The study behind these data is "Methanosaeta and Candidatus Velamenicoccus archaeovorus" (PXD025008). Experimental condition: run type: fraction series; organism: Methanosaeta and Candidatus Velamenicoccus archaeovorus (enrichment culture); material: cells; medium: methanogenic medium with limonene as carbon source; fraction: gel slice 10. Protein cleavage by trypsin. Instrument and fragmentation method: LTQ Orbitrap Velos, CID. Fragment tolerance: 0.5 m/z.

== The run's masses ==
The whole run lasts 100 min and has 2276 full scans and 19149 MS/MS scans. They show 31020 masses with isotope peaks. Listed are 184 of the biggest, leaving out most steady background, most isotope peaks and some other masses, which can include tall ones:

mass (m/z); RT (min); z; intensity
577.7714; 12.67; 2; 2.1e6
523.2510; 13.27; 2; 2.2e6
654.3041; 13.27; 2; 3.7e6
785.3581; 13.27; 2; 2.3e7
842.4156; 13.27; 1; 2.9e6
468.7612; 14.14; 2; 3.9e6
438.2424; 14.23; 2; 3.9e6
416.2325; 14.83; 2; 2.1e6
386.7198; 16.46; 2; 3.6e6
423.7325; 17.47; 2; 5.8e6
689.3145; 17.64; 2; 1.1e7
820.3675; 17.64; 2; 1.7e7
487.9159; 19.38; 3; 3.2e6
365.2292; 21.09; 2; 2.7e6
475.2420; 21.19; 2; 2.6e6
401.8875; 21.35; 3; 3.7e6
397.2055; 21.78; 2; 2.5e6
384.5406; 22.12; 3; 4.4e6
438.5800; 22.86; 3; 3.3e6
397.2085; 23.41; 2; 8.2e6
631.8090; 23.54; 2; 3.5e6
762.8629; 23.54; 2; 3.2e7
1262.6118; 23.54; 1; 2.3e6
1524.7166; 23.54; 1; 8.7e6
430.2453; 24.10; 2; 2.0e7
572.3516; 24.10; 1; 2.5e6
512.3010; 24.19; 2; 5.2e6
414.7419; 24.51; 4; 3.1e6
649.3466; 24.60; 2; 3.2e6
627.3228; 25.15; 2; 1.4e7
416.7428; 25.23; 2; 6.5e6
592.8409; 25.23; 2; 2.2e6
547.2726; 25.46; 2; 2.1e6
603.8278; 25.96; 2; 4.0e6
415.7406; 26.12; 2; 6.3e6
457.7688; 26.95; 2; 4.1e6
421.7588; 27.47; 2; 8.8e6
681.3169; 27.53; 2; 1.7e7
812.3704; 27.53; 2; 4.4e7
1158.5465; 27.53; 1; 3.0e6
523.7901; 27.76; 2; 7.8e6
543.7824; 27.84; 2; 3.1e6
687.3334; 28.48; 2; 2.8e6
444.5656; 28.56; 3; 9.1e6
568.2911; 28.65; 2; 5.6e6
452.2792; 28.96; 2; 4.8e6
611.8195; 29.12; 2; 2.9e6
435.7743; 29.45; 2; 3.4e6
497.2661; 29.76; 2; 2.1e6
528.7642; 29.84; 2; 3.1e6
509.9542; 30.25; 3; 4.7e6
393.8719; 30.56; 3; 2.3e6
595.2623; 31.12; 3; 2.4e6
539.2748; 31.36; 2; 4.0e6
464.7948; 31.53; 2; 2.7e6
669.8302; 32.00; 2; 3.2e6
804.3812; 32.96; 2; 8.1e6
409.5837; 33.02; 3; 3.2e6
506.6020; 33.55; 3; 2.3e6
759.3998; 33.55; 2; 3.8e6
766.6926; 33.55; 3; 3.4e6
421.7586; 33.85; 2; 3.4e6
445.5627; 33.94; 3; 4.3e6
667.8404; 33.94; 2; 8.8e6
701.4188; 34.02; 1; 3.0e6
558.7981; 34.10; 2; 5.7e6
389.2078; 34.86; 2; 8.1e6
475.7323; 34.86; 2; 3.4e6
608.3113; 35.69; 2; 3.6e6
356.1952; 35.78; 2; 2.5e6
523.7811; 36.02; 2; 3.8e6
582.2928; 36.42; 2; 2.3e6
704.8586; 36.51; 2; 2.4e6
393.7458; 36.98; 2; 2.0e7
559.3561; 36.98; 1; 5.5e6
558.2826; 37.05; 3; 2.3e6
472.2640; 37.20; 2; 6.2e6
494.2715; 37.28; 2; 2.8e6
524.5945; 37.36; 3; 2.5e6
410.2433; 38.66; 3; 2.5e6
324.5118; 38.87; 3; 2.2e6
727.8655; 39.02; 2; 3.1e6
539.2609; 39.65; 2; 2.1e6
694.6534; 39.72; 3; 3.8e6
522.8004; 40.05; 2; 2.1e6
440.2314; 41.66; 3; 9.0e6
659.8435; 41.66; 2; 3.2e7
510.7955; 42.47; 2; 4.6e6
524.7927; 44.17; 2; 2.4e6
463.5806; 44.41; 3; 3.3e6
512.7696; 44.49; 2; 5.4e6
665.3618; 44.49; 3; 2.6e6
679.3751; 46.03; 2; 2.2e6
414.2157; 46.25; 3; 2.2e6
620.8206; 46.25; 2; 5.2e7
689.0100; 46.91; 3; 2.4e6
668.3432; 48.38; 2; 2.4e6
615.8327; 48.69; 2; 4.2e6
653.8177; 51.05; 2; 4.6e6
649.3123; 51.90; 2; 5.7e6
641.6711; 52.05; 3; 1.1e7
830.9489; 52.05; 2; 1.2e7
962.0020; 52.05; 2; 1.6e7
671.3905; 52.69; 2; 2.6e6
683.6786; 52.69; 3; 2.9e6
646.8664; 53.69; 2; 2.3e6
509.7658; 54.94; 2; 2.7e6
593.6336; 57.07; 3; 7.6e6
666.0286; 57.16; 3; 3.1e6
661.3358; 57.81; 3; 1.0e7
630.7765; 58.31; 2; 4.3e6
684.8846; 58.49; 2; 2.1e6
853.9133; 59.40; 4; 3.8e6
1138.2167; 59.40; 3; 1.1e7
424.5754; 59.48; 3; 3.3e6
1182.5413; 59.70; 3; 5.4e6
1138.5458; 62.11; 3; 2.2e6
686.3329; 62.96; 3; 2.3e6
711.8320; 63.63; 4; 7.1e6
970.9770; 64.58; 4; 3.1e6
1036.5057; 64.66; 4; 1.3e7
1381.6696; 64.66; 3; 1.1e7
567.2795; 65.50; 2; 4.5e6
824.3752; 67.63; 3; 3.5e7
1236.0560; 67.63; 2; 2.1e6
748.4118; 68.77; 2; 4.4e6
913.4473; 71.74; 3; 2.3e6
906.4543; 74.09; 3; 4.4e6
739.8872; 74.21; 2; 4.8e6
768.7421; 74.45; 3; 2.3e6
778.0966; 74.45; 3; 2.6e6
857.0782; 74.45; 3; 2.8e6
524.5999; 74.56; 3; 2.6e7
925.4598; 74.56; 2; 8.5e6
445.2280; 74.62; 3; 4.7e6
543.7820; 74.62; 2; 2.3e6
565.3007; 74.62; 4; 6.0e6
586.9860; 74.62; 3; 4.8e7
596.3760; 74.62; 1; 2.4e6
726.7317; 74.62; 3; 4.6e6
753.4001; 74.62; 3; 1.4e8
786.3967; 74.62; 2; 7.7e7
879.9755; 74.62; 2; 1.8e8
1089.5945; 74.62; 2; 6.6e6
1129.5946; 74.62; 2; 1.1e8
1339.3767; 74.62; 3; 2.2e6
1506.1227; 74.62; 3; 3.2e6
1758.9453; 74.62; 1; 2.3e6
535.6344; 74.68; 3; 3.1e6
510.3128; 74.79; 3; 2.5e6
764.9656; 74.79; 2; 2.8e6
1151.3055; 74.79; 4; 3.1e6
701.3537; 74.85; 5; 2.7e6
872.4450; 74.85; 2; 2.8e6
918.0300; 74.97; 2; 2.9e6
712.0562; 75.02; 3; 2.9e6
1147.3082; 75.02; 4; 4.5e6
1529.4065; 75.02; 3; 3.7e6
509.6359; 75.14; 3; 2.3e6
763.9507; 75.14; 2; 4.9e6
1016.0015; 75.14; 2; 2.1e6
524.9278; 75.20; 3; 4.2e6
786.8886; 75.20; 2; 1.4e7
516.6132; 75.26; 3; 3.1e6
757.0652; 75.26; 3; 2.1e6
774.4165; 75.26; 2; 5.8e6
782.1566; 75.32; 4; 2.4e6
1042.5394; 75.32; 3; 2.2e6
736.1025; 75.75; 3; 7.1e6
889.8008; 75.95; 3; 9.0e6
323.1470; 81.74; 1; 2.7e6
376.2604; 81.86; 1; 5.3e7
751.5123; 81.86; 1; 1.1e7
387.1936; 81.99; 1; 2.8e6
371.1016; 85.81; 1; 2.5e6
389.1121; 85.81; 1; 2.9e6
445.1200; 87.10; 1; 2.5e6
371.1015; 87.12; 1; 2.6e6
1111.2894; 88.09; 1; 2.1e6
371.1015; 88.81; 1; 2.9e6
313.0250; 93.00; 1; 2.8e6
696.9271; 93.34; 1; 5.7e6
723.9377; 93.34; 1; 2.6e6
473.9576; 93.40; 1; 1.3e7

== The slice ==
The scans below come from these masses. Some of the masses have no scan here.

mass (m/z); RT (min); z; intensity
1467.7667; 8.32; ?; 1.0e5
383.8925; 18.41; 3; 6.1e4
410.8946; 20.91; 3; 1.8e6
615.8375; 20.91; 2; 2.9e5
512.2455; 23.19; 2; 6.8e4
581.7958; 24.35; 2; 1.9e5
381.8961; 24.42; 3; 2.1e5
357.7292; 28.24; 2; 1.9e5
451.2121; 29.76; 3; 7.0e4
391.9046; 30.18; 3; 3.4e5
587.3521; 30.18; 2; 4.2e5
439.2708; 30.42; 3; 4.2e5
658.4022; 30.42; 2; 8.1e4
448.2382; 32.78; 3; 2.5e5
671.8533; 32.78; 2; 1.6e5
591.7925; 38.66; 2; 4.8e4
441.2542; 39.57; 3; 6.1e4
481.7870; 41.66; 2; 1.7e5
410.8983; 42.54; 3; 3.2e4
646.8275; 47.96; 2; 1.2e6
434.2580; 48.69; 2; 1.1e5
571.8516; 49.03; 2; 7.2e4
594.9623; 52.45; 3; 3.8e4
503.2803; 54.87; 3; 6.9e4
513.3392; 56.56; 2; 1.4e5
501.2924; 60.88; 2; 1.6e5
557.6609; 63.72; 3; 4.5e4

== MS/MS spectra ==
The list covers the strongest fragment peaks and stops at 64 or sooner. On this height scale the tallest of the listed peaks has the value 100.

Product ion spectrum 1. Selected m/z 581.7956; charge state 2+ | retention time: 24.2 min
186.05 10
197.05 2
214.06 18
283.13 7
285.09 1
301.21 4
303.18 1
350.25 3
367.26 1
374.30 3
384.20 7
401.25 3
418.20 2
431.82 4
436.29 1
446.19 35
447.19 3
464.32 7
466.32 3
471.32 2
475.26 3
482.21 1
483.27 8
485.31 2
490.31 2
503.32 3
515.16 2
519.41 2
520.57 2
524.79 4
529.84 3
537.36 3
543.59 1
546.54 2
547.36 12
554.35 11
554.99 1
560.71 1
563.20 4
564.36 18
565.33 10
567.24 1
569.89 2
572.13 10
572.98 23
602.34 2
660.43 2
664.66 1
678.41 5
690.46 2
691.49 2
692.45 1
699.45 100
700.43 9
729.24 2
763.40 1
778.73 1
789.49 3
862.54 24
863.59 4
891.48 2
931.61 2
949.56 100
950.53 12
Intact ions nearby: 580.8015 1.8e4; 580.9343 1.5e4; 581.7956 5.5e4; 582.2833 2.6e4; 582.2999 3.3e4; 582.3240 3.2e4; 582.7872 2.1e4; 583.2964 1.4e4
Matched peaks:
186.05	a2+
197.05	b2-NH3+
214.06	b2+
283.13	b3-H2O+
301.21	b3+
350.25	y6++
374.30	y3+
431.82	y7++
446.19	b4-H2O+
464.32	b4+
475.26	y8++
485.31	y4-H2O+
503.32	y4+
524.79	y9++
572.98	prec-H2O++
660.43	b6+
699.45	y6+
700.43	y6+ isotope
789.49	b7+
862.54	y7+
863.59	y7+ isotope
949.56	y8+
950.53	y8+ isotope
Matches:
* NVSYPVEAQR - 99%

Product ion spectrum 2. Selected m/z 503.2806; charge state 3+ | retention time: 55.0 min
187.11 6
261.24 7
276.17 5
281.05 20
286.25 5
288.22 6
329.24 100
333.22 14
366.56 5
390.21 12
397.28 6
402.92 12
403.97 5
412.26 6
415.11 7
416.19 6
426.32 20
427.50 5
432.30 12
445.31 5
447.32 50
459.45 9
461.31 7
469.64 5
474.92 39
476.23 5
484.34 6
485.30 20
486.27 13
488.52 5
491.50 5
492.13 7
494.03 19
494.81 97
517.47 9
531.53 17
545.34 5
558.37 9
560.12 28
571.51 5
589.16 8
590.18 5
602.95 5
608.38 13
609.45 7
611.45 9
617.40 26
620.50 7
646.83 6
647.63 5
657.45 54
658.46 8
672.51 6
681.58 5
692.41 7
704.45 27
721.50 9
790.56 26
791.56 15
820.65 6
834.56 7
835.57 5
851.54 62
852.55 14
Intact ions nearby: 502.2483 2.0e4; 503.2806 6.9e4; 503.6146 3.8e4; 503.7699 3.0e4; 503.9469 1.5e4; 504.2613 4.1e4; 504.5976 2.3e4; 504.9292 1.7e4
Matched peaks:
276.17	y2+
329.24	y7++
333.22	y3+
390.21	y4+
402.92	y8++
426.32	b7++
447.32	y5+
459.45	y9++
474.92	b8++
531.53	b9++
560.12	b10++
657.45	y7+
658.46	y7+ isotope
704.45	b6+
851.54	b7+
852.55	b7+ isotope
Matches:
* KLAYDLFPIGGGTR - 99%

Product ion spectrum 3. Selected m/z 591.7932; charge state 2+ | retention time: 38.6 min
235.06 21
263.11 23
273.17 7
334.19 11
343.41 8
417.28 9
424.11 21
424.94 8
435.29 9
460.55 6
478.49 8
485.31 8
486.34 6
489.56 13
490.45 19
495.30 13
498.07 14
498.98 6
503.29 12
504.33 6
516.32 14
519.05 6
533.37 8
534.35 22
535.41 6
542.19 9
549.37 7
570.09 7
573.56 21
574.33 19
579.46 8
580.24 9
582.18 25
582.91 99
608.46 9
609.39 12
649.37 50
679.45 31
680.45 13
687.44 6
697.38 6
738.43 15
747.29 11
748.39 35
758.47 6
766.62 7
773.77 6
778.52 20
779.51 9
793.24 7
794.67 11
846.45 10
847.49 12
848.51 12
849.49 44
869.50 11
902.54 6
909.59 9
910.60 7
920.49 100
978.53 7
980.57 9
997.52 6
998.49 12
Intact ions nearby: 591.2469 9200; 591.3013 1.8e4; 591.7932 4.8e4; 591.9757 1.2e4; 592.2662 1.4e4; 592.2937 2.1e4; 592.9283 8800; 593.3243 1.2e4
Matched peaks:
263.11	b2+
334.19	b3+
417.28	b4-H2O+
435.29	b4+
516.32	b5-H2O+ or y4-H2O+
534.35	y4+ or b5+
582.91	prec-H2O++
649.37	y5+
748.39	y6+
778.52	b7+
779.51	b7+ isotope
849.49	y7+
902.54	y8-H2O+
920.49	y8+
980.57	a9+
Matches:
* VYATVDEVMR - 99%

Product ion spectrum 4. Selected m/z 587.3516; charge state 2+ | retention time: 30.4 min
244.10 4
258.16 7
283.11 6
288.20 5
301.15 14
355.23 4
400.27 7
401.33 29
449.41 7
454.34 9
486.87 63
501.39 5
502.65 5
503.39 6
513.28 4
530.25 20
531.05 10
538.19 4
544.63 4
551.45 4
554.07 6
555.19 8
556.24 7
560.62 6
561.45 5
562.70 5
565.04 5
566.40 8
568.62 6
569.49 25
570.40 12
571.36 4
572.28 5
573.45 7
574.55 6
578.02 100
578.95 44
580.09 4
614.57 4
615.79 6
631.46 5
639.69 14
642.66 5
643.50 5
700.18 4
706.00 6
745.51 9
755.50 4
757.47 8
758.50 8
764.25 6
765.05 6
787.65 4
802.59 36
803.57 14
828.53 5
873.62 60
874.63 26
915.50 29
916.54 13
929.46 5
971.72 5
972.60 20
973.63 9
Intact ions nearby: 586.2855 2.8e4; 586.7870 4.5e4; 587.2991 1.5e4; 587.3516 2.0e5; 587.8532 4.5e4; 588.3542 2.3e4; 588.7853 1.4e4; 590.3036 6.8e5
Matched peaks:
258.16	y2-NH3+
283.11	b3-H2O+
301.15	b3+
355.23	b4-NH3+
486.87	y9++
501.39	y4+
530.25	y10++
578.02	prec-H2O++
631.46	y5-NH3+
745.51	y6+
802.59	y7+
803.57	y7+ isotope
873.62	y8+
874.63	y8+ isotope
972.60	y9+
973.63	y9+ isotope
Matches:
* NSVAGPFIIKK - 99%

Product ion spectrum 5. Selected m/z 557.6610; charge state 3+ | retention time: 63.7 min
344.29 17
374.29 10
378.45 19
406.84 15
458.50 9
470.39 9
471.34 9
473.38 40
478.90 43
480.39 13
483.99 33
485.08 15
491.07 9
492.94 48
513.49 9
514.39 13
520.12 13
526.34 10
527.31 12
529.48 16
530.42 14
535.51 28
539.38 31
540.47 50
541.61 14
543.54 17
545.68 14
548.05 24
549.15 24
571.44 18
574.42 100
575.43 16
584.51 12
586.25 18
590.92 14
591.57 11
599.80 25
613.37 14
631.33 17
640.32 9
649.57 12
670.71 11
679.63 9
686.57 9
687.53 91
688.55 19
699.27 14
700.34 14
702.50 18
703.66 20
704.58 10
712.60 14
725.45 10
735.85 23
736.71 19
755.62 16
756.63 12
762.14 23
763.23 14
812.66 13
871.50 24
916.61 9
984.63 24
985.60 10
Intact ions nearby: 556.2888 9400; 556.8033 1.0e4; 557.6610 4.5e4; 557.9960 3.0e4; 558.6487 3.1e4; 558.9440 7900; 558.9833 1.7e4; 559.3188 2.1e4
Matched peaks:
374.29	y3+
458.50	y8++
473.38	y4+
483.99	b10-H2O++
492.94	b10++
540.47	b11-H2O++
543.54	y10++
574.42	y5+
575.43	y5+ isotope
649.57	b13++
687.53	y6+
688.55	y6+ isotope
871.50	b9+
984.63	b10+
985.60	b10+ isotope
Matches:
* GKLDATIGDIITVNIK - 99%

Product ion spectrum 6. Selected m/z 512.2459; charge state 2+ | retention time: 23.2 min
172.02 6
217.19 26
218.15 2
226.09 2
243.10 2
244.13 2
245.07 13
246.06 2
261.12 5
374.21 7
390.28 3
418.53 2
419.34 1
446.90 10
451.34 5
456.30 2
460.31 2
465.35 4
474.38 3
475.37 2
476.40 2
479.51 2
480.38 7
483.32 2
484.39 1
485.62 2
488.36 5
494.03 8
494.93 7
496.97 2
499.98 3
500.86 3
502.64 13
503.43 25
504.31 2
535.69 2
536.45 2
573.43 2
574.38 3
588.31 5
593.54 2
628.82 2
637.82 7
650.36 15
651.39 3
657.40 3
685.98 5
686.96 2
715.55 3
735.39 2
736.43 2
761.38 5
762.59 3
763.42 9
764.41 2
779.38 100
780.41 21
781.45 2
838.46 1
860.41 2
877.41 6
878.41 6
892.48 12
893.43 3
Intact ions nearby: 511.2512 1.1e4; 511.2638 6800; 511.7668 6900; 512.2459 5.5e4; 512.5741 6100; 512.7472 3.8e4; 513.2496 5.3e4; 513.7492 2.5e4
Matched peaks:
217.19	a2+
244.13	y2-NH3+
245.07	b2+
261.12	y2+
390.28	y6++
446.90	y7++
650.36	y5+ or b5+
761.38	y6-H2O+
763.42	b6+
764.41	b6+ isotope
779.38	y6+
780.41	y6+ isotope
877.41	b7+
892.48	y7+
893.43	y7+ isotope
Matches:
* MIEM[Oxidation]ELNK - 99%

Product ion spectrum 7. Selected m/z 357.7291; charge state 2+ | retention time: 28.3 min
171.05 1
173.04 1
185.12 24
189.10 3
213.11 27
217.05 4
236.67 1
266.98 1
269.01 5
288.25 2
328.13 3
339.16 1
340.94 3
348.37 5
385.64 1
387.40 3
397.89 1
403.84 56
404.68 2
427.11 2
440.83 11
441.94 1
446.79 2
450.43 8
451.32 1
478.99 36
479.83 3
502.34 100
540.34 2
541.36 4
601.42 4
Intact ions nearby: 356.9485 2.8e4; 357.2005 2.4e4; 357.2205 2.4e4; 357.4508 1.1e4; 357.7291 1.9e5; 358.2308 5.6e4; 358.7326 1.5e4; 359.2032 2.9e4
Matched peaks:
185.12	a2+
213.11	b2+
502.34	y5+
540.34	a6+
601.42	y6+
Matches:
* LVGQVAK - 80%
* another sequence or form - 20%

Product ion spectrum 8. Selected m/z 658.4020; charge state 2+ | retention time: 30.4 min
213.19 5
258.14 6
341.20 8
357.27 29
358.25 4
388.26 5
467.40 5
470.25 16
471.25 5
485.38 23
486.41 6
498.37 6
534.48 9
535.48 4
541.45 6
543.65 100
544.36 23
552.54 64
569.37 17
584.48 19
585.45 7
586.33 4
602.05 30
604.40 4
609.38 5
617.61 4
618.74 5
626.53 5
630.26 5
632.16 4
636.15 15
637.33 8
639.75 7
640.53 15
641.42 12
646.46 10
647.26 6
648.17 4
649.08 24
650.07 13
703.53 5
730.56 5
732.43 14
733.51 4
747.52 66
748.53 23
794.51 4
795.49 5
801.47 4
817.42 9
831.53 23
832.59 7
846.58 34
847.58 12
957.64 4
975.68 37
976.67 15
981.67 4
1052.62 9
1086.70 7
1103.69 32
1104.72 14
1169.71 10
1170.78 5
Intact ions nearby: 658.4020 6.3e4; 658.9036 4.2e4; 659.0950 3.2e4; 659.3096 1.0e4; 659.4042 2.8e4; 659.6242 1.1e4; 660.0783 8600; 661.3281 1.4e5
Matched peaks:
213.19	b2+
341.20	b3+
357.27	y3+
358.25	y3+ isotope
467.40	y4-H2O+
470.25	b4+
471.25	b4+ isotope
485.38	y4+
486.41	y4+ isotope
541.45	a5+
543.65	y9-H2O++
552.54	y9++
569.37	b5+
584.48	y5+
585.45	y5+ isotope
602.05	y10++
730.56	y6-NH3+
732.43	b6+
733.51	b6+ isotope
747.52	y6+
748.53	y6+ isotope
831.53	b7+
832.59	b7+ isotope
846.58	y7+
847.58	y7+ isotope
957.64	y8-H2O+
975.68	y8+
976.67	y8+ isotope
1086.70	y9-NH3+
1103.69	y9+
1104.72	y9+ isotope
1169.71	b10+
1170.78	b10+ isotope
Matches:
* LVQEVYVKPIK - 99%

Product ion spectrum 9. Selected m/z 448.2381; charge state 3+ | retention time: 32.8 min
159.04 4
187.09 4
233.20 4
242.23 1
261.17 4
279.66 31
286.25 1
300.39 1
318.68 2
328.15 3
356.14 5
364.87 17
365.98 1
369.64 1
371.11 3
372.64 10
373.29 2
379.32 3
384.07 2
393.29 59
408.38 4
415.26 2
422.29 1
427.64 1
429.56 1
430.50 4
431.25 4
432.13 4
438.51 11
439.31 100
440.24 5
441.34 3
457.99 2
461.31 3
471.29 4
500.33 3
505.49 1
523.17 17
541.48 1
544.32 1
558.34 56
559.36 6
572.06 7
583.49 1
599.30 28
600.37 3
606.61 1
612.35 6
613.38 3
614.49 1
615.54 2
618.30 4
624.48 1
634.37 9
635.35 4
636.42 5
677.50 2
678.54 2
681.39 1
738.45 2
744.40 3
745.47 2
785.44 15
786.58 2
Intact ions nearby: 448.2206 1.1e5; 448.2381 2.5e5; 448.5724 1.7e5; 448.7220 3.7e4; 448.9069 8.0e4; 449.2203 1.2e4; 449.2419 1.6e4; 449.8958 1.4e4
Matched peaks:
159.04	immonium W
279.66	y5++
371.11	b3+
372.64	y6++
393.29	b6++
461.31	y4+
500.33	b4+
558.34	y5+
559.36	y5+ isotope
599.30	b5+ or b10++
744.40	y6+
745.47	y6+ isotope
785.44	b6+
786.58	b6+ isotope
Matches:
* KIEEVWPDAQK - 98%

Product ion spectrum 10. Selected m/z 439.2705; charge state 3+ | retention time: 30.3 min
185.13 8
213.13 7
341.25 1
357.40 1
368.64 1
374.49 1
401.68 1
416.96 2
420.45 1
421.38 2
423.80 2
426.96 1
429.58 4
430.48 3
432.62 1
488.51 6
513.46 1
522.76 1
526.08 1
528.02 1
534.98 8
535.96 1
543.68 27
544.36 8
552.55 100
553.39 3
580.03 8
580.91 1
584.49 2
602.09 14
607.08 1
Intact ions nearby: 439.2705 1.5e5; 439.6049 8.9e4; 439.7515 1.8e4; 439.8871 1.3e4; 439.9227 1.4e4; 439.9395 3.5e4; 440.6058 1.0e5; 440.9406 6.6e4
The same neutral mass as scan 8, at another charge and at about the same time. Recurring here: scan 8's b2+, y5+, y9++ and y10++.
Matched peaks:
185.13	a2+
213.13	b2+
488.51	y8++
543.68	y9-H2O++ or y9-NH3++
552.55	y9++
584.49	y5+
602.09	y10++
Matches:
* LVQEVYVKPIK - 99%

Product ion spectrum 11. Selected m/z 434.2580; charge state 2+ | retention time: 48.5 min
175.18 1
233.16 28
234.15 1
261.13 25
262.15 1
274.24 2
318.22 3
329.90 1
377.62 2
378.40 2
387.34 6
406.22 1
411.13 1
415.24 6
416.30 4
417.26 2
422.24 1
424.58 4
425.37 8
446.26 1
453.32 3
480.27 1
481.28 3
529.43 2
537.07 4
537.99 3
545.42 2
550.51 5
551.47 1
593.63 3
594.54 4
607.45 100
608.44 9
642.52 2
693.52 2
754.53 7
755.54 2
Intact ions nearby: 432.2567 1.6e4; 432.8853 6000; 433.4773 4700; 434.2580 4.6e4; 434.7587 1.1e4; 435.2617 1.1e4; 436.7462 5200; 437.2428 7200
Matched peaks:
175.18	y1+
233.16	a2+
261.13	b2+
274.24	y2+
318.22	b3+
387.34	y3+
425.37	prec-H2O++
453.32	a4+
481.28	b4+
550.51	y4+
551.47	y4+ isotope
594.54	b5+
607.45	y5+
608.44	y5+ isotope
754.53	y6+
755.54	y6+ isotope
Matches:
* LFGYLVR - 99%

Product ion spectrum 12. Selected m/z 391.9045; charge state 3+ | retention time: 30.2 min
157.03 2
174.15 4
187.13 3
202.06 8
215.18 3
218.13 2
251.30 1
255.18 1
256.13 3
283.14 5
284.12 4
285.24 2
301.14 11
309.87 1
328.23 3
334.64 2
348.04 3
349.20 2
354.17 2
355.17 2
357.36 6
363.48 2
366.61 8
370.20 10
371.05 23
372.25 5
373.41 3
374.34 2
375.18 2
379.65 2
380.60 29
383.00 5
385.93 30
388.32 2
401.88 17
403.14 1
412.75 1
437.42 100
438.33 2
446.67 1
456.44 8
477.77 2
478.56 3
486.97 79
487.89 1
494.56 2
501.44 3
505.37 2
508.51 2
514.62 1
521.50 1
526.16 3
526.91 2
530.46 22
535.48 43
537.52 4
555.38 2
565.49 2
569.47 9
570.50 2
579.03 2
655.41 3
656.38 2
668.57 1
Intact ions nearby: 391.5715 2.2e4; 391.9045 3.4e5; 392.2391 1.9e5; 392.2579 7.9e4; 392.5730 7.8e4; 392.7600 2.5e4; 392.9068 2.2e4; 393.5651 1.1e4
The same neutral mass as scan 4, at another charge and at about the same time. Shared peaks include scan 4's b3+, y4+, y9++ and y10++.
Matched peaks:
174.15	a2+
202.06	b2+
215.18	b5++
283.14	b3-H2O+
301.14	b3+
355.17	b4-NH3+
370.20	y3-H2O+
385.93	prec-H2O+++
388.32	y3+
401.88	y7++
437.42	y8++
486.97	y9++
501.44	y4+
526.16	b6+
530.46	y10++
Matches:
* NSVAGPFIIKK - 99%

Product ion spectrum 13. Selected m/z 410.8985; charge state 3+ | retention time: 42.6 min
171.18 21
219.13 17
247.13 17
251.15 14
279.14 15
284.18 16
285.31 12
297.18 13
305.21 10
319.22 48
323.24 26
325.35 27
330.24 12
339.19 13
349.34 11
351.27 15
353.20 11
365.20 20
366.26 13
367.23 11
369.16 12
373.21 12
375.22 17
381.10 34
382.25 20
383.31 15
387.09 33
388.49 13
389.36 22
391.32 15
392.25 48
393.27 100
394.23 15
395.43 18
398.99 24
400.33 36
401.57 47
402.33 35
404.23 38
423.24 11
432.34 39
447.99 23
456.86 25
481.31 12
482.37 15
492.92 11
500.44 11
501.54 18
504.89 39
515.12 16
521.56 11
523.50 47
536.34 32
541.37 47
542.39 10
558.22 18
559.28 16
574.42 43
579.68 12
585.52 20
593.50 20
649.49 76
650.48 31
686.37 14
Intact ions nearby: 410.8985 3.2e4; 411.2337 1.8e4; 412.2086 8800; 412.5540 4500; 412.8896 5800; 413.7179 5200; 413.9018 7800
Matched peaks: -
Matches: no peptide assigned

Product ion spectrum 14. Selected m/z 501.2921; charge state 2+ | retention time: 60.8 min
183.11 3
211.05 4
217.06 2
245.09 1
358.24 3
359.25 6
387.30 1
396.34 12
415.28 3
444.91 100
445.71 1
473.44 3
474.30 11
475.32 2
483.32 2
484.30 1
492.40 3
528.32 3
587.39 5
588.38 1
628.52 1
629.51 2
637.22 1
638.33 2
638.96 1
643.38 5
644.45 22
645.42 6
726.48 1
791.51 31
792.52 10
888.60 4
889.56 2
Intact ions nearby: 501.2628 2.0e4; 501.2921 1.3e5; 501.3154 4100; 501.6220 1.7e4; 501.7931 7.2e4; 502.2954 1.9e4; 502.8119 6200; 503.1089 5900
Matched peaks:
183.11	a2+
211.05	b2+
358.24	b3+
359.25	y3+
396.34	y7++
415.28	b4+
444.91	y8++
474.30	y4+
475.32	y4+ isotope
492.40	prec-H2O++
528.32	b5+
587.39	y5+
588.38	y5+ isotope
643.38	b6+
644.45	y6+
645.42	y6+ isotope
791.51	y7+
792.52	y7+ isotope
888.60	y8+
889.56	y8+ isotope
Matches:
* LPFGIDALR - 99%

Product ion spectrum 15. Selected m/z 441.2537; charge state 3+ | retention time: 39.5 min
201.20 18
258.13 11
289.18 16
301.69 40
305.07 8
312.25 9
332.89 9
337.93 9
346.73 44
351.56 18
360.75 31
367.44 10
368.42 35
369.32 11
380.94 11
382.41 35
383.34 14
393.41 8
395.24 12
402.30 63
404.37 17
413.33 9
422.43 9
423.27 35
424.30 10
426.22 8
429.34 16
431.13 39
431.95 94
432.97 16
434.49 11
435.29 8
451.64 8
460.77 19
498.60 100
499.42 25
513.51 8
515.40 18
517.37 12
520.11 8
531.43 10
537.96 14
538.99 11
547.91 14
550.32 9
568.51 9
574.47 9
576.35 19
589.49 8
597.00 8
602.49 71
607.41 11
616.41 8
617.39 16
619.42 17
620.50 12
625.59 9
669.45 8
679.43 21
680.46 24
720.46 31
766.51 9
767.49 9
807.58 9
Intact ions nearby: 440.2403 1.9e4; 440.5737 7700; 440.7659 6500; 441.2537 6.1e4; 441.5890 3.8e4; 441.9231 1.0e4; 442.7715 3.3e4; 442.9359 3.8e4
Matched peaks:
289.18	y2+
301.69	y5++
360.75	b6++
402.30	y3+
404.37	b7++
460.77	b8++
515.40	y4+
517.37	b9++
547.91	y9++
574.47	b10++
602.49	y5+
607.41	b5+
720.46	b6+
Matches:
* VKYDTISLINR - 99%

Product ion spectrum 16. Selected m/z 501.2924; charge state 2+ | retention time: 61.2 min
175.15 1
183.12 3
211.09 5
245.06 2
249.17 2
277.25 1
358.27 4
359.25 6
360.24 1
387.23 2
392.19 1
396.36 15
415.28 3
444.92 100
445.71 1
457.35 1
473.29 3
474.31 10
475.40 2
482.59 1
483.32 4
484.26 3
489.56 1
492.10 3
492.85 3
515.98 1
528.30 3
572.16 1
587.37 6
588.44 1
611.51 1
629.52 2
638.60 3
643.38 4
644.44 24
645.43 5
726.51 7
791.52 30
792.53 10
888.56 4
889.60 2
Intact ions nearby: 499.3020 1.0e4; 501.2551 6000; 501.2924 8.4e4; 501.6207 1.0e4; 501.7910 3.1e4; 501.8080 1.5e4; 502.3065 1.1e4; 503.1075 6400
The same precursor as scan 14 and at about the same time. Shared peaks include scan 14's y3+, y4+, y5+, y6+, y7+, y7++, y8+ and y8++.
Matched peaks:
175.15	y1+
183.12	a2+
211.09	b2+
358.27	b3+
359.25	y3+
360.24	y3+ isotope
396.36	y7++
415.28	b4+
444.92	y8++
474.31	y4+
475.40	y4+ isotope
528.30	b5+
587.37	y5+
588.44	y5+ isotope
643.38	b6+
644.44	y6+
645.43	y6+ isotope
791.52	y7+
792.53	y7+ isotope
888.56	y8+
889.60	y8+ isotope
Matches:
* LPFGIDALR - 99%

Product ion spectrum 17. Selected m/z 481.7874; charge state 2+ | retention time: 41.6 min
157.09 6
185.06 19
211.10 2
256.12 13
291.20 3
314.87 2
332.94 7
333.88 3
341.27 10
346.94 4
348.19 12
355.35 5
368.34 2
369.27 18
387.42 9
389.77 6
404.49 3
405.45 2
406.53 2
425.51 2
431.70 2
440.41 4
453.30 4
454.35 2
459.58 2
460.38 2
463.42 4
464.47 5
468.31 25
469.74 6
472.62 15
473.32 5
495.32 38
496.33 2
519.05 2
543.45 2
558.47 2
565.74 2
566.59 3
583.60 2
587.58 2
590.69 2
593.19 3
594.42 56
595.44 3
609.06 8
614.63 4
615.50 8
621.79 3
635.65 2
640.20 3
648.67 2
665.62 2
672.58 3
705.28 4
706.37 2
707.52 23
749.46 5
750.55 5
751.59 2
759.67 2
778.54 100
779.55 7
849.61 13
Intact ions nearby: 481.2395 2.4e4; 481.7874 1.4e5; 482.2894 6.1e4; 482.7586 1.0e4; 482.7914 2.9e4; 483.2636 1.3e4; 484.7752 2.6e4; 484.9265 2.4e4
Matched peaks:
157.09	a2+
185.06	b2+
256.12	b3+
291.20	y3+
341.27	a4+
348.19	y4+
369.27	b4+
440.41	a5+
468.31	b5+
472.62	prec-H2O++
495.32	y5+
496.33	y5+ isotope
594.42	y6+
595.44	y6+ isotope
615.50	b6+
672.58	b7+
707.52	y7+
759.67	b8+
778.54	y8+
779.55	y8+ isotope
849.61	y9+
Matches:
* IAALVFGSGK - 99%

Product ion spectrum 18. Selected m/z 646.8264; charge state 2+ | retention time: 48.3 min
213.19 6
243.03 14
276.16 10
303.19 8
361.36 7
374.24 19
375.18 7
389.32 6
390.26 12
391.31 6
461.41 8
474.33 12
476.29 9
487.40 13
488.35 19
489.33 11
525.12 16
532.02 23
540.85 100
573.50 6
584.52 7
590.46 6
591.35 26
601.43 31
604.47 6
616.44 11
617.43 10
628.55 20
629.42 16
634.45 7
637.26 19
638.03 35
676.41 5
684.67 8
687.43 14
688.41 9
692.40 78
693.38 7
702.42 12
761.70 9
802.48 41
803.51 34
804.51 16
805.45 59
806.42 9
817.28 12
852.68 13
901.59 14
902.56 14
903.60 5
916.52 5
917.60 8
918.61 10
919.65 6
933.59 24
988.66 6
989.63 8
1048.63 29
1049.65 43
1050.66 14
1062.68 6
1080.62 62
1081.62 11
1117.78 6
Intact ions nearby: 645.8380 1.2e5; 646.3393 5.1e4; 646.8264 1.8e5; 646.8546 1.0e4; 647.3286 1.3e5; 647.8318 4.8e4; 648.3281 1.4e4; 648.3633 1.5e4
Matched peaks:
213.19	b2+
361.36	y3+
476.29	y4+
488.35	b4+
532.02	y9-H2O++
540.85	y9++
573.50	a5+
584.52	b5-NH3+
590.46	y10++
591.35	y5+
601.43	b5+
638.03	prec-H2O++
692.40	y6+
693.38	y6+ isotope
702.42	b6+
805.45	y7+
806.42	y7+ isotope
916.52	y8-NH3+
933.59	y8+
1062.68	y9-H2O+
1080.62	y9+
1081.62	y9+ isotope
Matches:
* IVFQLTDDEGR - 99%

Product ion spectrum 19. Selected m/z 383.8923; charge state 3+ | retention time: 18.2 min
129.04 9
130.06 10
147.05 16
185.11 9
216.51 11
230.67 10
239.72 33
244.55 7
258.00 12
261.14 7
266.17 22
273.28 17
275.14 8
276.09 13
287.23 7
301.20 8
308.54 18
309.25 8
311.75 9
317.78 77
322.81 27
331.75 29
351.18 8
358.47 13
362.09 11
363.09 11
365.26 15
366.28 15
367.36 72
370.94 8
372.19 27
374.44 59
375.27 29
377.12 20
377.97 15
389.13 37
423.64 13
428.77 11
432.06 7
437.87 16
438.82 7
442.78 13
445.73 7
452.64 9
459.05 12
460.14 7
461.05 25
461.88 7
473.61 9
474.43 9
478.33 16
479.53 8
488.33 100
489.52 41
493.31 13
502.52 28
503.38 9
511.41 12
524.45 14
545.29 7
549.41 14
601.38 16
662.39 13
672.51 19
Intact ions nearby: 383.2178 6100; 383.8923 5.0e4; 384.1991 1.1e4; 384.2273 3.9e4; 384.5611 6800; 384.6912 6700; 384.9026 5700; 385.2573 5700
Matched peaks:
147.05	y1+
239.72	b4++
266.17	b2+
275.14	b5++
276.09	y2+
301.20	y5++
331.75	b6++
363.09	b3+
372.19	y3-NH3+ or b7-H2O++
389.13	y3+
437.87	b8++
442.78	y8++
478.33	b4+
488.33	y4+
489.52	y4+ isotope
502.52	b9++
549.41	b5+
601.38	y5+
662.39	b6+
672.51	y6+
Matches:
* HKPDALVLEK - 99%

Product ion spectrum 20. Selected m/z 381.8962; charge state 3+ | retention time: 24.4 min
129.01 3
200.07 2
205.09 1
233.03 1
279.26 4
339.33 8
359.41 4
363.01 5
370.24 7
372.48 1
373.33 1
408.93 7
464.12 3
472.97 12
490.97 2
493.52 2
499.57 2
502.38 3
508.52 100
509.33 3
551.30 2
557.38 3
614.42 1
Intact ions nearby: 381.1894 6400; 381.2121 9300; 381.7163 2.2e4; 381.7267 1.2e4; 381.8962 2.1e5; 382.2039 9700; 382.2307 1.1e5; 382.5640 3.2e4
Matched peaks:
339.33	y9+++
359.41	y6++
363.01	y10+++
408.93	y7++
472.97	y8++
508.52	y9++
Matches:
* GAAQVLETVKK - 98%

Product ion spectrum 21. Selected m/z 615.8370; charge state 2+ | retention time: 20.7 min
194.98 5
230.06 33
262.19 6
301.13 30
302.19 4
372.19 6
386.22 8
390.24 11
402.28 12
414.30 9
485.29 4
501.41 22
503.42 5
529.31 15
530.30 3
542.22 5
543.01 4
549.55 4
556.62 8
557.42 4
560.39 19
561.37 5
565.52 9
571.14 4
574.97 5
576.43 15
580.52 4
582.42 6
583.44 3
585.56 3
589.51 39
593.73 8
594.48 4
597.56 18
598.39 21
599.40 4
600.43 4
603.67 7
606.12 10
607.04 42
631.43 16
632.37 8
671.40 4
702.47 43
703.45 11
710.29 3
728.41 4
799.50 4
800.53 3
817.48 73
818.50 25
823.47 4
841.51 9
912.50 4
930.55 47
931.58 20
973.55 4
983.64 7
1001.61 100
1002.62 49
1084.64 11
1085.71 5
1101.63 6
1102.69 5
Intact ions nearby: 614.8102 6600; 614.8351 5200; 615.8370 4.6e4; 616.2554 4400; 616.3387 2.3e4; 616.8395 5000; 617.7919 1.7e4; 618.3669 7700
Matched peaks:
230.06	b2+
262.19	y2+
301.13	b3+
372.19	y3-H2O+
386.22	a4+
390.24	y3+
414.30	b4+
501.41	y10++ or a5+
503.42	y4+
529.31	b5+
530.30	b5+ isotope
560.39	y5+
561.37	y5+ isotope
565.52	y11++
582.42	b6-H2O+
607.04	prec-H2O++
631.43	y6+
632.37	y6+ isotope
671.40	b7+
702.47	y7+
703.45	y7+ isotope
710.29	b8-H2O+
728.41	b8+
799.50	y8-H2O+
817.48	y8+
818.50	y8+ isotope
823.47	b9-H2O+
841.51	b9+
912.50	y9-H2O+
930.55	y9+
931.58	y9+ isotope
983.64	y10-H2O+
1001.61	y10+
1002.62	y10+ isotope
1084.64	b11+
1085.71	b11+ isotope
Matches:
* TQAIDAAGIKDK - 99%

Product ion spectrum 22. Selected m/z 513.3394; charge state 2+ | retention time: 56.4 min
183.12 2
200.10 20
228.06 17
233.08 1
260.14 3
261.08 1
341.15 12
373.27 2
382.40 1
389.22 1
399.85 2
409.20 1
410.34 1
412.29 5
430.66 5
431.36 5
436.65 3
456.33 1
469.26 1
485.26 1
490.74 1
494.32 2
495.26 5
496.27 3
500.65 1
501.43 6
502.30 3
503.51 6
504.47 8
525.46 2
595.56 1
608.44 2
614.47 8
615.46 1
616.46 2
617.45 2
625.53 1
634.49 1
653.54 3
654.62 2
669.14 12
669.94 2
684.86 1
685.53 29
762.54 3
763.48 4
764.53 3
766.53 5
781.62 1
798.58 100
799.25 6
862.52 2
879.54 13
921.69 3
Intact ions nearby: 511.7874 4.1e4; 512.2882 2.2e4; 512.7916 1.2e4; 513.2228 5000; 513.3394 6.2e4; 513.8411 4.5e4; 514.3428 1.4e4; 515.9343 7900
Matched peaks:
200.10	a2+
228.06	b2+
260.14	y2+
341.15	b3+
399.85	y7++
412.29	b4+
501.43	y4+
504.47	prec-H2O++
614.47	y5+
615.46	y5+ isotope
653.54	b6+
685.53	y6+
766.53	b7+
798.58	y7+
862.52	b8-NH3+
879.54	b8+
Matches:
* NIIALQLIK - 99%

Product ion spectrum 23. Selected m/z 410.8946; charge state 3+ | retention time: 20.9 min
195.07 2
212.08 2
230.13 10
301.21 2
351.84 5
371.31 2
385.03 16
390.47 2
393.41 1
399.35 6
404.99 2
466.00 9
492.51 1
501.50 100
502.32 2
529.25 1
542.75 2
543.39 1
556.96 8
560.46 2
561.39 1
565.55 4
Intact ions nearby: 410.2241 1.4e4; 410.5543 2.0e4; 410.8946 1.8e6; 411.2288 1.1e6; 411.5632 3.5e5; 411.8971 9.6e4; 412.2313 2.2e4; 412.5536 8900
Same neutral mass as scan 21, at another charge and at about the same time. Recurring here: that scan's b2+, b3+, y3+ and y11++.
Matched peaks:
230.13	b2+
301.21	b3+
351.84	y7++
390.47	y3+
466.00	y9++
501.50	y10++
542.75	b11++
565.55	y11++
Matches:
* TQAIDAAGIKDK - 99%

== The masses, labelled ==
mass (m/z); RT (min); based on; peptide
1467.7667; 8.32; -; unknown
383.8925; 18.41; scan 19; HKPDALVLEK
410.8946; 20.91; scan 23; TQAIDAAGIKDK
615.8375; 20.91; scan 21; TQAIDAAGIKDK
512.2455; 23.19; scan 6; MIEM[Oxidation]ELNK
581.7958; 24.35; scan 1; NVSYPVEAQR
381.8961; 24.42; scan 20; GAAQVLETVKK
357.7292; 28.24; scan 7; LVGQVAK (uncertain)
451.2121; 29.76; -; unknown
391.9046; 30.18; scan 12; NSVAGPFIIKK
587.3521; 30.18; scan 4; NSVAGPFIIKK
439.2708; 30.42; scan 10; LVQEVYVKPIK
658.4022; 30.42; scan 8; LVQEVYVKPIK
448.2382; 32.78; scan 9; KIEEVWPDAQK
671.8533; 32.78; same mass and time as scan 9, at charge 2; KIEEVWPDAQK
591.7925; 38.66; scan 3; VYATVDEVMR
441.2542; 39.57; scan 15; VKYDTISLINR
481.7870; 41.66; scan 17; IAALVFGSGK
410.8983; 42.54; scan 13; unknown
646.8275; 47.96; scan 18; IVFQLTDDEGR
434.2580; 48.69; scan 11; LFGYLVR
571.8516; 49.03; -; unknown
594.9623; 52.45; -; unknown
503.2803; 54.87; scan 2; KLAYDLFPIGGGTR
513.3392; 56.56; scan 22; NIIALQLIK
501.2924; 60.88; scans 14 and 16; LPFGIDALR
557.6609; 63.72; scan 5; GKLDATIGDIITVNIK